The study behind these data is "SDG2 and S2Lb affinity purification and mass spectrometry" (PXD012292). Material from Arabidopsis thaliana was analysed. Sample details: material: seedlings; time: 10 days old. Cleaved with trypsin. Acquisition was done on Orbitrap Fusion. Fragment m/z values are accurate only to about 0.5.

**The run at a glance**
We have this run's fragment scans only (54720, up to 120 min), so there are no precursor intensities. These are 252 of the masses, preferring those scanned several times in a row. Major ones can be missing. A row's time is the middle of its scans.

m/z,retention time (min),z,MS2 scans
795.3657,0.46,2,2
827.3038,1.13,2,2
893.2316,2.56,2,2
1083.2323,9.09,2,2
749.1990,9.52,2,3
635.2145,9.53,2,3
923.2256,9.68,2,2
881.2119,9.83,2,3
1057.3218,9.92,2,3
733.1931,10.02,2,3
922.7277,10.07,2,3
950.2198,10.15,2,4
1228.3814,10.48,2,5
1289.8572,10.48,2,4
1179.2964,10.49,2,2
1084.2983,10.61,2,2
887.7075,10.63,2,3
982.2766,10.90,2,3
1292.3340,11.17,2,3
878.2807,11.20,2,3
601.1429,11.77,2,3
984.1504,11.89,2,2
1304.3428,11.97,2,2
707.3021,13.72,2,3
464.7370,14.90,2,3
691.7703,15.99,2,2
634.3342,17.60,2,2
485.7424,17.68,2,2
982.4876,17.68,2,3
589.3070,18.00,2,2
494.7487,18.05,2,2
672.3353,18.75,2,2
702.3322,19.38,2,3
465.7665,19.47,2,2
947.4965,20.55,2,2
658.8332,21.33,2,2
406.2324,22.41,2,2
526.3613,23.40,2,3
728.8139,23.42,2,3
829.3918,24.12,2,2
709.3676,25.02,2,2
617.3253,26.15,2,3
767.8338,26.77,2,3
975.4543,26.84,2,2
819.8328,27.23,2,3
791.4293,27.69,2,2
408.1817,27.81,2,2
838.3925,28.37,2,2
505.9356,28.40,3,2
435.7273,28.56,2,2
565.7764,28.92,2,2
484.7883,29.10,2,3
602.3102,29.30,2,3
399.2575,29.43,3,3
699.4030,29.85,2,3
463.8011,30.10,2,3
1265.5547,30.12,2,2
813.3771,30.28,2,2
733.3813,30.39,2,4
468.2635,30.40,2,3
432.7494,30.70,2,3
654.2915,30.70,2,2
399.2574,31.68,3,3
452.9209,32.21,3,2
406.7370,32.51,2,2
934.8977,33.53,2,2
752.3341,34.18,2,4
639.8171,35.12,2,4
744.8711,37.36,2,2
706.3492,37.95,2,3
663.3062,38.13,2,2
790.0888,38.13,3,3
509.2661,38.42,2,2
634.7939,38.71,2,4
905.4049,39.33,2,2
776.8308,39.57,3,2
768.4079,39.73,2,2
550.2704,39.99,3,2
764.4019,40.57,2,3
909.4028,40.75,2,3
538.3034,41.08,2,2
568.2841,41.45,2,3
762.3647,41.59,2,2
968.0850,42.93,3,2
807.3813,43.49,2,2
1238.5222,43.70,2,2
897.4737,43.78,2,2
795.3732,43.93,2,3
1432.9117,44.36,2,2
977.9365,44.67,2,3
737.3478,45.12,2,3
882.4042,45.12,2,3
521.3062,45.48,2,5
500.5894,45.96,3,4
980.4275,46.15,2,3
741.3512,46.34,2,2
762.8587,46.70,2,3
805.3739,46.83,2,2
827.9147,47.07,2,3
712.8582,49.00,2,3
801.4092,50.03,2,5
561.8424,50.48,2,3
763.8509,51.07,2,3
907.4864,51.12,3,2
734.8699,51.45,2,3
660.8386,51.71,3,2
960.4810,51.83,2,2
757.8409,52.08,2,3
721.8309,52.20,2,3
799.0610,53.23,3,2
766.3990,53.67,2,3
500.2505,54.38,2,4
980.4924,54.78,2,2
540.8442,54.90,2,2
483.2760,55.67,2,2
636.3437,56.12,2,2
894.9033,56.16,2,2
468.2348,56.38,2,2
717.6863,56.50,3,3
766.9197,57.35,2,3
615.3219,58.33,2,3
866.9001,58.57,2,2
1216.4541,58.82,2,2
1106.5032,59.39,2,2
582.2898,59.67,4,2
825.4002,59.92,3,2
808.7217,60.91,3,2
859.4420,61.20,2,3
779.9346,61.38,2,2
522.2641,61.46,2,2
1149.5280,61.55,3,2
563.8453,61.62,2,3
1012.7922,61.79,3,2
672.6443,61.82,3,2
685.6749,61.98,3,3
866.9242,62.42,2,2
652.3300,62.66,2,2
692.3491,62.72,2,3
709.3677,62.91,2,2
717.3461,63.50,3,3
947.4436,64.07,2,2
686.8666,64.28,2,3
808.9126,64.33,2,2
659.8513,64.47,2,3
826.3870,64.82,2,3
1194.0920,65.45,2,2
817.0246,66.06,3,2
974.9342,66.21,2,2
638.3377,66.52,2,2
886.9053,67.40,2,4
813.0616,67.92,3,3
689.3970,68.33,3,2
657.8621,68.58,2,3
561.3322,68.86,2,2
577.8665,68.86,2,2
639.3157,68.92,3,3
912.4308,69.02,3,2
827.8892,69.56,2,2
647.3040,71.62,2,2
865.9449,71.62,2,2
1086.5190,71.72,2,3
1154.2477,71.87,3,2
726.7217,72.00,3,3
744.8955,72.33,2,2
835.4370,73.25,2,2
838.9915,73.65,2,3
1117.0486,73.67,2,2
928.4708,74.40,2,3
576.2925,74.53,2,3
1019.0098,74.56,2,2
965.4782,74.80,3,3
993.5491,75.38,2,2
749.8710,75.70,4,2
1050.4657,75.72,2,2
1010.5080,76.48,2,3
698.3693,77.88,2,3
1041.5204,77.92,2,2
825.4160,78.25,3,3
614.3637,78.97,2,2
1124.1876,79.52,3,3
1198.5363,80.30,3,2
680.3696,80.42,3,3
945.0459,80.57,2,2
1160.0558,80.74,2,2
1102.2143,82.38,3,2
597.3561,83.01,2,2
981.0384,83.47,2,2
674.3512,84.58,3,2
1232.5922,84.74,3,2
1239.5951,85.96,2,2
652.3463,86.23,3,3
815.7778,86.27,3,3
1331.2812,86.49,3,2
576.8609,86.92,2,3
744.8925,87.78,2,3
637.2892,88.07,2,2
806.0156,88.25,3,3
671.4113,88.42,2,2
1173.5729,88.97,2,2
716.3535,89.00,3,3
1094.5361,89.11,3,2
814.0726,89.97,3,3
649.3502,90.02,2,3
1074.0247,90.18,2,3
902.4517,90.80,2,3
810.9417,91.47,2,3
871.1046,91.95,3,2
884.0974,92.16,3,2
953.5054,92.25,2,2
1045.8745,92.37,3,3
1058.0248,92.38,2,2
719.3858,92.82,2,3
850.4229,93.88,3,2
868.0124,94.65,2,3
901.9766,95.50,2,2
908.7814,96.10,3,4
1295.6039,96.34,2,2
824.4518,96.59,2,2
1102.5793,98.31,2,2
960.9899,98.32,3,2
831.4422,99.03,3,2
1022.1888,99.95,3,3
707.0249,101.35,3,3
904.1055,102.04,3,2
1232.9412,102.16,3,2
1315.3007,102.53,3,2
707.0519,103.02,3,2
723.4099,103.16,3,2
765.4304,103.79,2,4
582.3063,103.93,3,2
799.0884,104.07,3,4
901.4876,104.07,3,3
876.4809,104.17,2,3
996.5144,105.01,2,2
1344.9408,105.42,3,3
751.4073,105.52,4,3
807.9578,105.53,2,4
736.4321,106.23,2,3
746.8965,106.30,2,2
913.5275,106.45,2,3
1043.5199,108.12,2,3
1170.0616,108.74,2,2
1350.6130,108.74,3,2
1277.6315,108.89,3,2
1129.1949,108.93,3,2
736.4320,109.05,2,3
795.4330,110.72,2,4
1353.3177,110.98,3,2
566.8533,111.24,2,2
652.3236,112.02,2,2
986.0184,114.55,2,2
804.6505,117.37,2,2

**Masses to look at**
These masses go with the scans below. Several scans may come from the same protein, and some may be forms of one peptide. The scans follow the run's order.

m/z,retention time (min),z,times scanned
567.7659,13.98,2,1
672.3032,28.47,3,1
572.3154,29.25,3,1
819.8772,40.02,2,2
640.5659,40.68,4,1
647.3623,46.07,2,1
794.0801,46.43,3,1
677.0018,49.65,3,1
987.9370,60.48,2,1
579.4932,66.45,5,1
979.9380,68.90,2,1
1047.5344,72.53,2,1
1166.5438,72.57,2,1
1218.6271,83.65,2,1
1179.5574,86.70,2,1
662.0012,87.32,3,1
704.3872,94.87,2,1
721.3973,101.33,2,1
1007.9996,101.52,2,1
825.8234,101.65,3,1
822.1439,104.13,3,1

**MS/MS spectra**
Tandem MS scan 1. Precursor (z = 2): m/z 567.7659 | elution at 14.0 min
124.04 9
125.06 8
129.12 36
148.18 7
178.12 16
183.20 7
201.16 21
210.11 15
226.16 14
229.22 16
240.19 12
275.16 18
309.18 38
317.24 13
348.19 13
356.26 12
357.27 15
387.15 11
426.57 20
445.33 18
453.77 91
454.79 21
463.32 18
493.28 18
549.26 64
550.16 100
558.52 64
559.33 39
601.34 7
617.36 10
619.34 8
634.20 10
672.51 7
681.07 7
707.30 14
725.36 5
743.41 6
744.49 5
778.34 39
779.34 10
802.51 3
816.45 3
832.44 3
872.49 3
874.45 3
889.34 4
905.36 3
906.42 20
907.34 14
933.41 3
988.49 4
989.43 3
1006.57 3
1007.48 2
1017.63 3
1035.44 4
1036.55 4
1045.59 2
Peak identities:
ion	m/z
y1-H2O	129.12
a2	201.16
b2	229.22
y3	348.19
b3	357.27
y8²⁺	453.77
y4	463.32
parent-H2O²⁺	558.52
b6	672.51
y6	707.30
y7	778.34
y7 13C	779.34
b8	874.45
y8-NH3	889.34
y8	906.42
y8 13C	907.34
b9	988.49
b9 13C	989.43
y9	1035.44
Best match: VEKAEDDSNK, probability 99%
Source protein: Nitrilase 1 (NIT1, P32961) (or a close relative)

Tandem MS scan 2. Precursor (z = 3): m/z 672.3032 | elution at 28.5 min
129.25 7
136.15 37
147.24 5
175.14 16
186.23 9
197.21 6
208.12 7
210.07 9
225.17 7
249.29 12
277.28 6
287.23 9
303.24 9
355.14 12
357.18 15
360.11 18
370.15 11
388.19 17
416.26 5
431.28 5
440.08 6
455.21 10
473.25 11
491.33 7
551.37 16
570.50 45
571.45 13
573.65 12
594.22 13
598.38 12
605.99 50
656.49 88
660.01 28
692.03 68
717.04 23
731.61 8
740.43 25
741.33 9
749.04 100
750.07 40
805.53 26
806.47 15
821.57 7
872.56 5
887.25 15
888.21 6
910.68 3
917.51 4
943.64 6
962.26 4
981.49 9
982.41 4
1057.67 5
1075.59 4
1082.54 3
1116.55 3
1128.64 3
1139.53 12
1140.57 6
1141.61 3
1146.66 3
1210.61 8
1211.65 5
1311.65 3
Peak identities:
ion	m/z
immonium Y	136.15
y1	175.14
y2	303.24
y7²⁺	431.28
y9²⁺	570.50
y11²⁺	656.49
y12²⁺	692.03
y13-H2O²⁺	740.43
y13²⁺	749.04
y17²⁺	943.64
y9	1139.53
y9 13C	1140.57
y11	1311.65
Best match: ETSEADADGDYESVSRKR, probability 85%
Source protein: Uncharacterized protein (C24_LOCUS5259, A0A5S9WRU1)

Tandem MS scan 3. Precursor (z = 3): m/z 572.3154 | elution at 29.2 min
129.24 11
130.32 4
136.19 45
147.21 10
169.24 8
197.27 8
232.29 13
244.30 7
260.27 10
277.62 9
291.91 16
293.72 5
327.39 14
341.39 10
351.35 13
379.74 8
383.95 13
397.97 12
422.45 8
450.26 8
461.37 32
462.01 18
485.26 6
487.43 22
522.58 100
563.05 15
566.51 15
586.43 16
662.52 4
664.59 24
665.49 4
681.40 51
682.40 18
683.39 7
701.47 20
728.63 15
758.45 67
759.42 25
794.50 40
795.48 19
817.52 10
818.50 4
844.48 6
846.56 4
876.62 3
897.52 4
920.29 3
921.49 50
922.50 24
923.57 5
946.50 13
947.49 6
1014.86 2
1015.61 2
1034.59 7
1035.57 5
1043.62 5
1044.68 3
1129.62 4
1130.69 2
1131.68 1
Peak identities:
ion	m/z
immonium Y	136.19
y1	147.21
b2	260.27
b5²⁺	291.91
y5²⁺	293.72
b6²⁺	341.39
y6²⁺	351.35
y7²⁺	379.74
b7²⁺	397.97
y8²⁺	461.37
b4	485.26
y4	487.43
parent-H2O³⁺	566.51
y5	586.43
y12²⁺	664.59
b6	681.40
b6 13C	682.40
y6	701.47
y13²⁺	728.63
y7	758.45
y7 13C	759.42
b7	794.50
b7 13C	795.48
y8	921.49
y8 13C	922.50
y9	1034.59
y9 13C	1035.57
b10	1129.62
b10 13C	1130.69
Best match: C[+57.0215]VKPPVIYGDVSRPK, probability 99%
Source protein: 5-methyltetrahydropteroyltriglutamate--homocysteine methyltransferase 1 (MS1, O50008) (or a close relative)

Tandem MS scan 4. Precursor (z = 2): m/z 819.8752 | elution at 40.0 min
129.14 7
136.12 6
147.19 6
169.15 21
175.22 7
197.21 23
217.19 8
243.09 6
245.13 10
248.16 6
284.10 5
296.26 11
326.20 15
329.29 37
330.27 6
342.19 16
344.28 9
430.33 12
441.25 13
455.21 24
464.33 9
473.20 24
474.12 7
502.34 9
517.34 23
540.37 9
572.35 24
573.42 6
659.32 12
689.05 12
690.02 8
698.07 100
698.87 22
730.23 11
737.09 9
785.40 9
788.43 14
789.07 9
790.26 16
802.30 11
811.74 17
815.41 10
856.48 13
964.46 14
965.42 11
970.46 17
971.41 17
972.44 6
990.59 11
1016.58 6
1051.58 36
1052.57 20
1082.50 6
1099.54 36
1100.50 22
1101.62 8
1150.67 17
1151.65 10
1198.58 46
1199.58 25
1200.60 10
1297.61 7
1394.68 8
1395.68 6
Peak identities:
ion	m/z
y1-H2O	129.14
y1	147.19
a2	217.19
b2	245.13
y2	248.16
b3	342.19
b4	441.25
y4	464.33
b5	540.37
y13-H2O²⁺	689.05
y13²⁺	698.07
y8	856.48
y9	970.46
y10-NH3	1082.50
y10	1099.54
y10 13C	1100.50
y11	1198.58
y11 13C	1199.58
y12	1297.61
y13	1394.68
y13 13C	1395.68
Best match: DEPVVENGSTFSETK, probability 99%
Source protein: Acyl-CoA-binding domain-containing protein 4 (ACBP4, Q9MA55)

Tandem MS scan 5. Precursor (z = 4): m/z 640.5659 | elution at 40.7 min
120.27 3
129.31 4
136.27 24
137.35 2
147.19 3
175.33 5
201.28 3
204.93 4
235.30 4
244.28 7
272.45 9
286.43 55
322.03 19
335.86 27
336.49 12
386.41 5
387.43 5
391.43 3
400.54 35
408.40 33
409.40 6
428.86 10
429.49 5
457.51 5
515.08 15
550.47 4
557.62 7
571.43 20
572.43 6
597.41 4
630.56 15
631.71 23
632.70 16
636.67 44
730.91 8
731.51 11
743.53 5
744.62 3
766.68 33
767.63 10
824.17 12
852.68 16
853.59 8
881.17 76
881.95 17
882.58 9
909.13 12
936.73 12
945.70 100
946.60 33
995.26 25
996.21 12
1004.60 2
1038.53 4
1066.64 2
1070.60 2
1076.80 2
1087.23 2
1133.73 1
Peak identities:
ion	m/z
immonium F	120.27
a1	129.31
immonium Y	136.27
y1	175.33
b3²⁺	204.93
b4²⁺	286.43
b5²⁺	335.86
y3	387.43
b6²⁺	400.54
b3	408.40
b3 13C	409.40
b7²⁺	428.86
b8²⁺	457.51
b9²⁺	515.08
b10²⁺	550.47
b4	571.43
b4 13C	572.43
y5	630.56
y12²⁺	730.91
y6	743.53
y13²⁺	766.68
y14²⁺	824.17
y15²⁺	852.68
y16²⁺	881.17
b16²⁺	909.13
y17-H2O²⁺	936.73
y17²⁺	945.70
y18²⁺	995.26
y8	1004.60
y19²⁺	1076.80
y9	1133.73
Best match: RNHYVEGGDAGNRENFINELVR, probability 99%
Source protein: Large ribosomal subunit protein uL30x (RPL7C, P60039) (or a close relative)

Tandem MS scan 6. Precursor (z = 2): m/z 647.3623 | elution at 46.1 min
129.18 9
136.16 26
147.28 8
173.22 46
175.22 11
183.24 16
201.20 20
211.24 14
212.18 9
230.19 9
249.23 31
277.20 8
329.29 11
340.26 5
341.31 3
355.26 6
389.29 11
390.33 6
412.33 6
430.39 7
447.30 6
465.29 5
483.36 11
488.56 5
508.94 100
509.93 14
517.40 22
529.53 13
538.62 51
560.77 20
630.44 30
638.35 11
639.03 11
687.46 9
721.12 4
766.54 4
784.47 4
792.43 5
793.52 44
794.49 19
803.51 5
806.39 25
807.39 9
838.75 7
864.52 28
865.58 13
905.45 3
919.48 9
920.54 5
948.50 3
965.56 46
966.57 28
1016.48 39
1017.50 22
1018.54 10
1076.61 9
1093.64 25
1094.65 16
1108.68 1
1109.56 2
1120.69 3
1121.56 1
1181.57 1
Peak identities:
ion	m/z
immonium Y	136.16
a2	173.22
y1	175.22
b2-H2O	183.24
b2	201.20
b3	329.29
y3	389.29
b4-H2O	412.33
b4	430.39
y8²⁺ or b5-H2O	483.36
y4	517.40
y5	630.44
parent-H2O²⁺	638.35
y6	793.52
y6 13C	794.49
y7	864.52
y7 13C	865.58
b8	905.45
y8-NH3	948.50
y8	965.56
y8 13C	966.57
y9-NH3	1076.61
y9	1093.64
y9 13C	1094.65
Best match: SIQTAYIQTIR, probability 99%
Source protein: Phospholipase D delta (PLDDELTA, Q9C5Y0)

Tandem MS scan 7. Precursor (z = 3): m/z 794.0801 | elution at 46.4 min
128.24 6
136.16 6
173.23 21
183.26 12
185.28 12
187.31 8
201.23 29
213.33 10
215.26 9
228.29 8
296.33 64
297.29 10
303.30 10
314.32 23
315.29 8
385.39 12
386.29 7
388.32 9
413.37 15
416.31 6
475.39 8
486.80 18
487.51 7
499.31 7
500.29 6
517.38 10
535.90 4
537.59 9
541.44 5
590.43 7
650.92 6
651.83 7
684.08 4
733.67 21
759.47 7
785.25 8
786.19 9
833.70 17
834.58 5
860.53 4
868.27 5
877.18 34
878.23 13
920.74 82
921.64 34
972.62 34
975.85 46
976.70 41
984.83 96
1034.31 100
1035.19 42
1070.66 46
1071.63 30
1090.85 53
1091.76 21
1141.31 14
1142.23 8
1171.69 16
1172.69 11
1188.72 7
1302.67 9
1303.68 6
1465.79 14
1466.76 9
Peak identities:
ion	m/z
immonium Y	136.16
a2	173.23
b2-H2O	183.26
b2	201.23
b3	314.32
a4	385.39
b4	413.37
y4	475.39
y9²⁺	486.80
y10²⁺	537.59
b5	541.44
y5	590.43
y12²⁺	651.83
y13²⁺	733.67
y15²⁺	833.70
y16²⁺	877.18
y17²⁺	920.74
y9	972.62
y18²⁺	984.83
y19²⁺	1034.31
y20²⁺	1090.85
y21²⁺	1141.31
y11-NH3	1171.69
y11-NH3 13C	1172.69
y11	1188.72
y12	1302.67
y12 13C	1303.68
y13	1465.79
y13 13C	1466.76
Best match: VTIVQSSTVYNDTPATIDKAEK, probability 75%; else VTIVQSSTVYNDTPATLDKAEK, probability 25%
Source protein: Nitrilase 1 (NIT1, P32961) (or a close relative)

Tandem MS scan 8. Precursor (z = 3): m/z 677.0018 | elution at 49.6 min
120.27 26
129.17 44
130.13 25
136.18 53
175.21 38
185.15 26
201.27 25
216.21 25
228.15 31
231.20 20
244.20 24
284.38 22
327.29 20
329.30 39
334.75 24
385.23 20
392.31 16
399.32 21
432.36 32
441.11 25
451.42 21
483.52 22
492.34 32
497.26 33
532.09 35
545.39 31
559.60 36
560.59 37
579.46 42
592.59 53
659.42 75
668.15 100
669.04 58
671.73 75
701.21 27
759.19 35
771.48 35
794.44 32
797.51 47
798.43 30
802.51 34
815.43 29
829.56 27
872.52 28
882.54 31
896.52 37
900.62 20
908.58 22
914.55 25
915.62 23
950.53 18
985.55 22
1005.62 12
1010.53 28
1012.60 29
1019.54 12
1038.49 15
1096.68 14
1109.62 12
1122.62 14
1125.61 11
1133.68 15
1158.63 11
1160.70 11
Peak identities:
ion	m/z
immonium F	120.27
a1	129.17
immonium Y	136.18
y1	175.21
a2	216.21
y2-H2O	228.15
b2	244.20
a3	329.30
b7²⁺	399.32
y4	432.36
b10²⁺	579.46
y7	771.48
b7	797.51
b7 13C	798.43
y8	872.52
b8	896.52
b9	1010.53
y9	1019.54
y10	1133.68
Best match: RSLGYGYVNFTNPQDAAR, probability 99%
Source protein: Polyadenylate-binding protein 2 (PAB2, P42731)

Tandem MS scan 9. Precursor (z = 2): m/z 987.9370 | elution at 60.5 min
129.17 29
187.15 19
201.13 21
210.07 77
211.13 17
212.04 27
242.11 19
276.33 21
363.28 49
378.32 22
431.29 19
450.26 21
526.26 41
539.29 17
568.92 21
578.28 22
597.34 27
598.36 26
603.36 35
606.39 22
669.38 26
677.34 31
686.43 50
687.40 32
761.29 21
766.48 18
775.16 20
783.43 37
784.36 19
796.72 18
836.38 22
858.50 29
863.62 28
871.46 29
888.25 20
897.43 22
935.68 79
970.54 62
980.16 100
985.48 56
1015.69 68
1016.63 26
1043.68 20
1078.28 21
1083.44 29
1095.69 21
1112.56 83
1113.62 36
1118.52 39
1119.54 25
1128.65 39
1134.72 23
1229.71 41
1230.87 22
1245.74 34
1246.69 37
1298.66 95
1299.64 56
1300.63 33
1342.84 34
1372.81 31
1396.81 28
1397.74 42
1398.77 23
Peak identities:
ion	m/z
b2	201.13
y2	276.33
y3	363.28
b4	431.29
y4	526.26
b5	578.28
y5	597.34
b6	677.34
y6-NH3	766.48
y6	783.43
y6 13C	784.36
y14²⁺	888.25
y9	1112.56
y9 13C	1113.62
y10	1298.66
y10 13C	1299.64
y11	1397.74
y11 13C	1398.77
Best match: AETEM[+15.9949]VWQNSWAYSTR, probability 99%
Source protein: Proline--tRNA ligase, cytoplasmic (At3g62120, Q9M1R2)

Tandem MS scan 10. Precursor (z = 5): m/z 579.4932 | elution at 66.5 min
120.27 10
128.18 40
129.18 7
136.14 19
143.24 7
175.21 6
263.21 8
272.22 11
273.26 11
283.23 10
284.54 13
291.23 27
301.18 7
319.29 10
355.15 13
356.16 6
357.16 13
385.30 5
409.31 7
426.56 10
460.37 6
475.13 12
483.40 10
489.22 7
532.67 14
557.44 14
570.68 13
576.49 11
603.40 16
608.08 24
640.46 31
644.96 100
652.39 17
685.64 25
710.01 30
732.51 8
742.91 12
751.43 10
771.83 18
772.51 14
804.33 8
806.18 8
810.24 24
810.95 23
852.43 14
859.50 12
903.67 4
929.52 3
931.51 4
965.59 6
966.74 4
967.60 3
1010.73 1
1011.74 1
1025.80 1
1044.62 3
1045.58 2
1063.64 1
Peak identities:
ion	m/z
immonium F	120.27
a1	128.18
immonium Y	136.14
y1	175.21
y2	272.22
a2 or b4²⁺	291.23
b2-H2O	301.18
b2	319.29
y3	409.31
y16³⁺	644.96
y5	652.39
y18³⁺	710.01
y19³⁺	742.91
y6	751.43
y20³⁺	771.83
y21³⁺	810.24
y7	852.43
y8	965.59
y8 13C	966.74
Best match: [+42.0106]-LYFDSVGHYSRPDVLHLTVNEHPR, probability 80%
Source protein: Nitrilase 1 (NIT1, P32961), if the peptide is right

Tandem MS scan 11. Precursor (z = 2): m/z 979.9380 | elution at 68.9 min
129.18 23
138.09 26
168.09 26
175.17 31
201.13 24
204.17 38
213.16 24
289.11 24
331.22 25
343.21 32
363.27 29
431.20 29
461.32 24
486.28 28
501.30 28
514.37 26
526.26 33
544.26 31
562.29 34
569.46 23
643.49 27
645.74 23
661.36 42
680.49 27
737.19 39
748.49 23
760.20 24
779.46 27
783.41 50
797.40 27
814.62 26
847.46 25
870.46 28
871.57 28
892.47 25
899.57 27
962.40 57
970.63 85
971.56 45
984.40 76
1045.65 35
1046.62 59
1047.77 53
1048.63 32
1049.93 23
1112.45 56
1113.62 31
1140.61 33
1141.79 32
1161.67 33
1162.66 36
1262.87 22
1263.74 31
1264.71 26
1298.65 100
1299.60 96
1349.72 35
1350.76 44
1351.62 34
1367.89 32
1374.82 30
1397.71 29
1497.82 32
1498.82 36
Compared with scan 9, this peptide measures about 16.00 Da lighter. Shared peaks include scan 9's b2, b4, y3, y4, y6, y9, y10 and y11. Moved by the same mass: scan 9's b5 to 562.29, b6 to 661.36.
Peak identities:
ion	m/z
y1	175.17
b2	201.13
y3	363.27
b4	431.20
y4	526.26
b5-H2O	544.26
b5	562.29
b6	661.36
y6	783.41
b7	847.46
y7	870.46
parent-H2O²⁺	970.63
y8	984.40
y9	1112.45
y9 13C	1113.62
y10	1298.65
y10 13C	1299.60
y11	1397.71
Best match: AETEMVWQNSWAYSTR, probability 99%
Source protein: Proline--tRNA ligase, cytoplasmic (At3g62120, Q9M1R2)

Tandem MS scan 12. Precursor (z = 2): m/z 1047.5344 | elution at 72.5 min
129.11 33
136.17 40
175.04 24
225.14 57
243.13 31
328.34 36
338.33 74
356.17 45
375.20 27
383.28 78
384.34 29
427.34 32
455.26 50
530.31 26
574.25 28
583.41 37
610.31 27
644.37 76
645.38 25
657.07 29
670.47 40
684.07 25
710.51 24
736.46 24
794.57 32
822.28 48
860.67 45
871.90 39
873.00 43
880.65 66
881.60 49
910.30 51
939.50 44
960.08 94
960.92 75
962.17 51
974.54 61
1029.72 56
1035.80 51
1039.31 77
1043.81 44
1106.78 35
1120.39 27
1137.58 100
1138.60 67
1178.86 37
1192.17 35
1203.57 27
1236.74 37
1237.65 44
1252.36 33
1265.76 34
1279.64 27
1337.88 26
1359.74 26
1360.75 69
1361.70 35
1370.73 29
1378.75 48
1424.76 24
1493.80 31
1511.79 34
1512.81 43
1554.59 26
Peak identities:
ion	m/z
y1-H2O	129.11
immonium Y	136.17
b2-H2O	225.14
b2	243.13
a3	328.34
b3	356.17
y3	375.20
a4	427.34
b4	455.26
y5-NH3	530.31
b5	583.41
y6	644.37
y6 13C	645.38
b6	670.47
b9-H2O	939.50
y9	974.54
y10	1137.58
y10 13C	1138.60
y11	1236.74
y13	1424.76
y14	1511.79
Best match: [+42.0106]-VTIVQSSTVYNDTPATIDK, probability 65%; else [+42.0106]-VTIVQSSTVYNDTPATLDK, probability 20%
Source protein: Nitrilase 1 (NIT1, P32961) (or a close relative)

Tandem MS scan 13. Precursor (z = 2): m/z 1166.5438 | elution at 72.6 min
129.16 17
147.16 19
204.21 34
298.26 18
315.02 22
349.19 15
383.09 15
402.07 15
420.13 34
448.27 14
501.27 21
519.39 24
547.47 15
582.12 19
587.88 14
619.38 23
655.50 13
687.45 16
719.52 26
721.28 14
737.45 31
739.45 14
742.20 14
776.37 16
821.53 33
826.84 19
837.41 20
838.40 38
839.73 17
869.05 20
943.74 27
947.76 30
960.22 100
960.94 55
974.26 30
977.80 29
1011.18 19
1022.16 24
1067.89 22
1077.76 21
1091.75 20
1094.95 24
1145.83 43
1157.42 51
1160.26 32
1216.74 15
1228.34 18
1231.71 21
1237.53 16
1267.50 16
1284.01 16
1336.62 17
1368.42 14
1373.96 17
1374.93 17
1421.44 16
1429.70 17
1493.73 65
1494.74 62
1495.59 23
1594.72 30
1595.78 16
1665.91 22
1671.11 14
Peak identities:
ion	m/z
y1-H2O	129.16
y1	147.16
y2	204.21
b4	349.19
b5	448.27
b6-H2O	501.27
b6	519.39
y6	619.38
b8-H2O	719.52
b8	737.45
y8	837.41
b9	838.40
parent-H2O²⁺	1157.42
y12	1267.50
y14	1493.73
y15	1594.72
y15 13C	1595.78
y16	1665.91
Best match: GSGFVAFATPEEATEAM[+15.9949]SQLSGK selected as M+1, probability 99%
Source protein: Polyadenylate-binding protein 2 (PAB2, P42731)

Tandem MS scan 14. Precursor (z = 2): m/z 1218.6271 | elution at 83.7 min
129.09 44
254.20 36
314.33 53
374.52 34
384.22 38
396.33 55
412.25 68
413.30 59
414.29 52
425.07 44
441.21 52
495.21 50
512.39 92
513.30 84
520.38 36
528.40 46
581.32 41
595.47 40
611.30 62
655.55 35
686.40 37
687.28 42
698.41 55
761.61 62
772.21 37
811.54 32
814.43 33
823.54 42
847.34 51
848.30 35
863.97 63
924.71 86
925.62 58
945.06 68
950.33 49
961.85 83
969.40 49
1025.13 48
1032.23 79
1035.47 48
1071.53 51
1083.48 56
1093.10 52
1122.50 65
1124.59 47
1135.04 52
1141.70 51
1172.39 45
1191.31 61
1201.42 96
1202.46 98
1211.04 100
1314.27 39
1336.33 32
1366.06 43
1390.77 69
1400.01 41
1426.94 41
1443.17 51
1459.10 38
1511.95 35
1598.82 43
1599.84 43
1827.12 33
Peak identities:
ion	m/z
b2	129.09
b4	314.33
b5-NH3	396.33
b6	512.39
y4	520.38
b7	611.30
y6	761.61
y7	924.71
y7 13C	925.62
y9	1124.59
b12	1141.70
Best match: AGANVVVLDSSQGNSIYQLEMIK, probability 99%
Source protein: Inosine-5'-monophosphate dehydrogenase 2 (At1g16350, Q9SA34)

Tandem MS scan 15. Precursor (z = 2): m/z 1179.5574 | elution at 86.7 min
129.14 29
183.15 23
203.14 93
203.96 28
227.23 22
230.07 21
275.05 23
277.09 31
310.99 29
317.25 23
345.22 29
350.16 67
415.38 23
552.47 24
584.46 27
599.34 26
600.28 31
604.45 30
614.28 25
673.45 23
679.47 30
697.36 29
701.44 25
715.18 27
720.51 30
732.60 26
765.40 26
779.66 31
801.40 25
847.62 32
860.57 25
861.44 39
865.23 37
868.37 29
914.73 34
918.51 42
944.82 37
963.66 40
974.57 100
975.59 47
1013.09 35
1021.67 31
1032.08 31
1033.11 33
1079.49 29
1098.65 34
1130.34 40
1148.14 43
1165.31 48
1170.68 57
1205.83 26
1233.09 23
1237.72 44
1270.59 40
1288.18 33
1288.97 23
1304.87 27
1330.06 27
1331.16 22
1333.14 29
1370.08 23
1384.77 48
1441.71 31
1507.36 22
Peak identities:
ion	m/z
y2	203.14
b2	277.09
y3	350.16
b5	604.45
y5	614.28
y6	701.44
b6	732.60
b7	861.44
b8	974.57
b8 13C	975.59
parent-H2O²⁺	1170.68
y12	1384.77
b12	1441.71
Best match: FEVDIKELPEQIDTSTYM[+15.9949]PS, probability 99%
Source protein: DEAD-box ATP-dependent RNA helicase 56 (RH56, Q9LFN6) (or a close relative)

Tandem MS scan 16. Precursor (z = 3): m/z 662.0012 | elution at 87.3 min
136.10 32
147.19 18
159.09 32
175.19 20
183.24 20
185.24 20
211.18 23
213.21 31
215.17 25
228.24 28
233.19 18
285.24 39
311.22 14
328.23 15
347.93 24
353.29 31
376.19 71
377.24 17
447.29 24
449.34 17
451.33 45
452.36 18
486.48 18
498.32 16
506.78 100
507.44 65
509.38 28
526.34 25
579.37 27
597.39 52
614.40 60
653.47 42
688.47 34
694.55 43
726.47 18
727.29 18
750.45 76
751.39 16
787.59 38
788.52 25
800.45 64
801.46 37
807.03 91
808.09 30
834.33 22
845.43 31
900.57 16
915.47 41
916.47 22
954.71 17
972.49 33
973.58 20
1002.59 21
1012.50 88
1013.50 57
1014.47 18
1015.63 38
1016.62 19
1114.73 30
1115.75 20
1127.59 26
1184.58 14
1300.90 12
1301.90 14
Peak identities: nothing assigned
Best match: not identified

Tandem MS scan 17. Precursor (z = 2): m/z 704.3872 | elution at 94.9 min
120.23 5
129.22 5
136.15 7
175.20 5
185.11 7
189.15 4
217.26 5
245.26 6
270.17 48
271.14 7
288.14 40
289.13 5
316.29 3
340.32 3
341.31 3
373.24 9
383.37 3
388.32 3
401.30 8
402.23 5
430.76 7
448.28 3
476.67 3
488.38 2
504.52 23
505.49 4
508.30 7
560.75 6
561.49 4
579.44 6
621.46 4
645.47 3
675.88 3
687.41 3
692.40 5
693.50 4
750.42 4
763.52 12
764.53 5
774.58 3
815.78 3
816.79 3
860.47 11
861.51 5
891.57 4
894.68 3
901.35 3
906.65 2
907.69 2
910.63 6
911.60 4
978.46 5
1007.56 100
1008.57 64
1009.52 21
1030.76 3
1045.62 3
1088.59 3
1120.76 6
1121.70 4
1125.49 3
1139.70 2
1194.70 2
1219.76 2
Peak identities:
ion	m/z
immonium F	120.23
y1	175.20
b2	189.15
b3-H2O	270.17
b3	288.14
a4 or y7-H2O²⁺	373.24
b4-H2O	383.37
b4	401.30
y9²⁺	504.52
y4	508.30
y5	621.46
b6	645.47
y6	692.40
y7	763.52
y7 13C	764.53
y8	910.63
y8 13C	911.60
y9	1007.56
y9 13C	1008.57
y10	1120.76
y10 13C	1121.70
y11	1219.76
Best match: TSVIPFAAIFEGR, probability 90%

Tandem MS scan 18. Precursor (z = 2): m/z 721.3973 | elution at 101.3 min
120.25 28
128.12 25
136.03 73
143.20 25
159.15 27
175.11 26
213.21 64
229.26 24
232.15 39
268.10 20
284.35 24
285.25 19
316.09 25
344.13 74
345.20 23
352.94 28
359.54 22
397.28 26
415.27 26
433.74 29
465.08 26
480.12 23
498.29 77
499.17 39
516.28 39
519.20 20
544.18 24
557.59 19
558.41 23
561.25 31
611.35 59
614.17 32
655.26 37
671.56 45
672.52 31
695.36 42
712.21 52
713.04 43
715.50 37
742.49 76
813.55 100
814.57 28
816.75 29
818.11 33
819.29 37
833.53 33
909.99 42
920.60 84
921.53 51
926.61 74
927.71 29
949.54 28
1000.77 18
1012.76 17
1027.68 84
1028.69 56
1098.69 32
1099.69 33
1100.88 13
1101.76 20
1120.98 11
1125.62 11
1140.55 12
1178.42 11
Peak identities: nothing assigned
Best match: no peptide assigned

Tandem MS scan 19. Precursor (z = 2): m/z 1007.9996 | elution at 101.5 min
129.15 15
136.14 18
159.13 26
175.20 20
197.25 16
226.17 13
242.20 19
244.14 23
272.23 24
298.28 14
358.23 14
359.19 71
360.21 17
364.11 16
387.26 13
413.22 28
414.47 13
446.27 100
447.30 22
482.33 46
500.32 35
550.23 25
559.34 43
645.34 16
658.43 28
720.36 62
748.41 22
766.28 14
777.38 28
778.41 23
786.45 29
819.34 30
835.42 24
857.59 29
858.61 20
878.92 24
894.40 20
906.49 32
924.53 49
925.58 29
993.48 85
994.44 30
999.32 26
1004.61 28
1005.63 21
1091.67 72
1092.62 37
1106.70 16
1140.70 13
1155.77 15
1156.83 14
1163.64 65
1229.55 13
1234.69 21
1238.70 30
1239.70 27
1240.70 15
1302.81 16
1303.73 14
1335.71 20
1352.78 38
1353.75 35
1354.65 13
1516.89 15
Peak identities:
ion	m/z
immonium Y	136.14
y1	175.20
b2	197.25
y2-H2O	244.14
b3	298.28
y3	359.19
y3 13C	360.21
b4	413.22
y4	446.27
y4 13C	447.30
b5-H2O	482.33
b5	500.32
y5	559.34
b6-H2O	645.34
y6	658.43
b7	777.38
y7	786.45
y8	857.59
y8 13C	858.61
b8-H2O	906.49
b8	924.53
b8 13C	925.58
b9-H2O	993.48
b9-H2O 13C	994.44
parent-H2O²⁺	999.32
y9	1004.61
y9 13C	1005.63
y10	1091.67
y10 13C	1092.62
b11	1229.55
y11	1238.70
y11 13C	1239.70
y12-NH3	1335.71
y12	1352.78
y12 13C	1353.75
Best match: [+26.0157]-LGTDSYNFSFAQVLSPSR, probability 85%
Source protein: Calcium sensing receptor, chloroplastic (CAS, Q9FN48)

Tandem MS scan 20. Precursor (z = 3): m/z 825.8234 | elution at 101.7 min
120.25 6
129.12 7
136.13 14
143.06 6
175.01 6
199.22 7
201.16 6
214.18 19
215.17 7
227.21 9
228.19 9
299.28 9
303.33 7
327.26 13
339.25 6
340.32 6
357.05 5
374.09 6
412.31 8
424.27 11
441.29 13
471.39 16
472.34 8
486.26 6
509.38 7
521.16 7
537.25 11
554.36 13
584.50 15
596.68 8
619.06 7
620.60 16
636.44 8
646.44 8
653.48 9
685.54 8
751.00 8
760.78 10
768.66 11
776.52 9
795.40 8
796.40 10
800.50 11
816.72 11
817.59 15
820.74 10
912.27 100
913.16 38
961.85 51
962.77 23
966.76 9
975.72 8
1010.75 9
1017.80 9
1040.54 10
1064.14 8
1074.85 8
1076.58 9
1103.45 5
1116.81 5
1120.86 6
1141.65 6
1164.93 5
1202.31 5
Peak identities: nothing assigned
Best match: none found

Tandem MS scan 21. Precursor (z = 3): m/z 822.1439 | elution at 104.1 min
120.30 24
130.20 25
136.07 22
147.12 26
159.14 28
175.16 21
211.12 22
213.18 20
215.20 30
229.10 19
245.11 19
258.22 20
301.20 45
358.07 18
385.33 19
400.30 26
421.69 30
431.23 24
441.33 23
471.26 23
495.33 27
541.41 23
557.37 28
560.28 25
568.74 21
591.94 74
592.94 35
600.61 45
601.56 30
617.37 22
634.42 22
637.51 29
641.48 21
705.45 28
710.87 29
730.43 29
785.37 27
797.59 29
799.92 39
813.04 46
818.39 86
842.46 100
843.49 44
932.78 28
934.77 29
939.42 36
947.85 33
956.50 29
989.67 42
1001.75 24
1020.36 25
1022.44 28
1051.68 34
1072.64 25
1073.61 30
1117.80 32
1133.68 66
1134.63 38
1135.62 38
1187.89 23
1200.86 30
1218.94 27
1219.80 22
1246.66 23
Peak identities:
ion	m/z
immonium F	120.30
y1	175.16
y3-NH3	400.30
b4	495.33
y5	617.37
b6	705.45
b7	818.39
y7	842.46
y7 13C	843.49
y8	989.67
b10	1117.80
y10	1133.68
y10 13C	1134.63
b11	1218.94
b11 13C	1219.80
y11	1246.66
Best match: [+26.0157]-KLNLPILPTTTIGSFPQTVELR, probability 50%
Source protein: 5-methyltetrahydropteroyltriglutamate--homocysteine methyltransferase 1 (MS1, O50008) (or a close relative), if the peptide is right

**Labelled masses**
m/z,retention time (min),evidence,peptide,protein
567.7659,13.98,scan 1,VEKAEDDSNK,NIT1 (or a close relative)
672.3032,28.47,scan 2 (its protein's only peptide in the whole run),ETSEADADGDYESVSRKR,Uncharacterized protein (A0A5S9WRU1) (rests on one peptide)
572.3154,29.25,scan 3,C[+57.0215]VKPPVIYGDVSRPK,MS1 (or a close relative)
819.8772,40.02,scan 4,DEPVVENGSTFSETK,ACBP4
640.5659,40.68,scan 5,RNHYVEGGDAGNRENFINELVR,RPL7C (or a close relative)
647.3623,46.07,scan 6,SIQTAYIQTIR,PLDDELTA
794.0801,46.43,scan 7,VTIVQSSTVYNDTPATIDKAEK (I or L uncertain),NIT1 (or a close relative)
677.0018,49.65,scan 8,RSLGYGYVNFTNPQDAAR,PAB2
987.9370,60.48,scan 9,AETEM[+15.9949]VWQNSWAYSTR,At3g62120
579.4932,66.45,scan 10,[+42.0106]-LYFDSVGHYSRPDVLHLTVNEHPR (uncertain),"NIT1, if the peptide is right"
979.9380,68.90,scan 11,AETEMVWQNSWAYSTR,At3g62120
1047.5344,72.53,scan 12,[+42.0106]-VTIVQSSTVYNDTPATIDK (I or L uncertain),NIT1 (or a close relative)
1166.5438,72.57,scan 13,GSGFVAFATPEEATEAM[+15.9949]SQLSGK selected as M+1,PAB2
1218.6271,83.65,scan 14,AGANVVVLDSSQGNSIYQLEMIK,At1g16350
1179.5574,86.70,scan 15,FEVDIKELPEQIDTSTYM[+15.9949]PS,RH56 (or a close relative)
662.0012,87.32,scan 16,no label,-
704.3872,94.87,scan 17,TSVIPFAAIFEGR,-
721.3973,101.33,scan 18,no label,-
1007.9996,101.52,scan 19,[+26.0157]-LGTDSYNFSFAQVLSPSR,CAS
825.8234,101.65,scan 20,no label,-
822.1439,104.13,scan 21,[+26.0157]-KLNLPILPTTTIGSFPQTVELR (only a guess),"MS1 (or a close relative), if the peptide is right"

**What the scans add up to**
- Scans 1, 7 and 12: 3 peptides of Nitrilase 1 (NIT1, P32961). These scans cover residues 27-48 and 337-346 of its 346 residues. Each could also come from a close relative. Scan 10 may belong here too.
- Scans 8 and 13: 2 peptides of Polyadenylate-binding protein 2 (PAB2, P42731). These scans cover residues 75-92 and 359-381 of its 629 residues.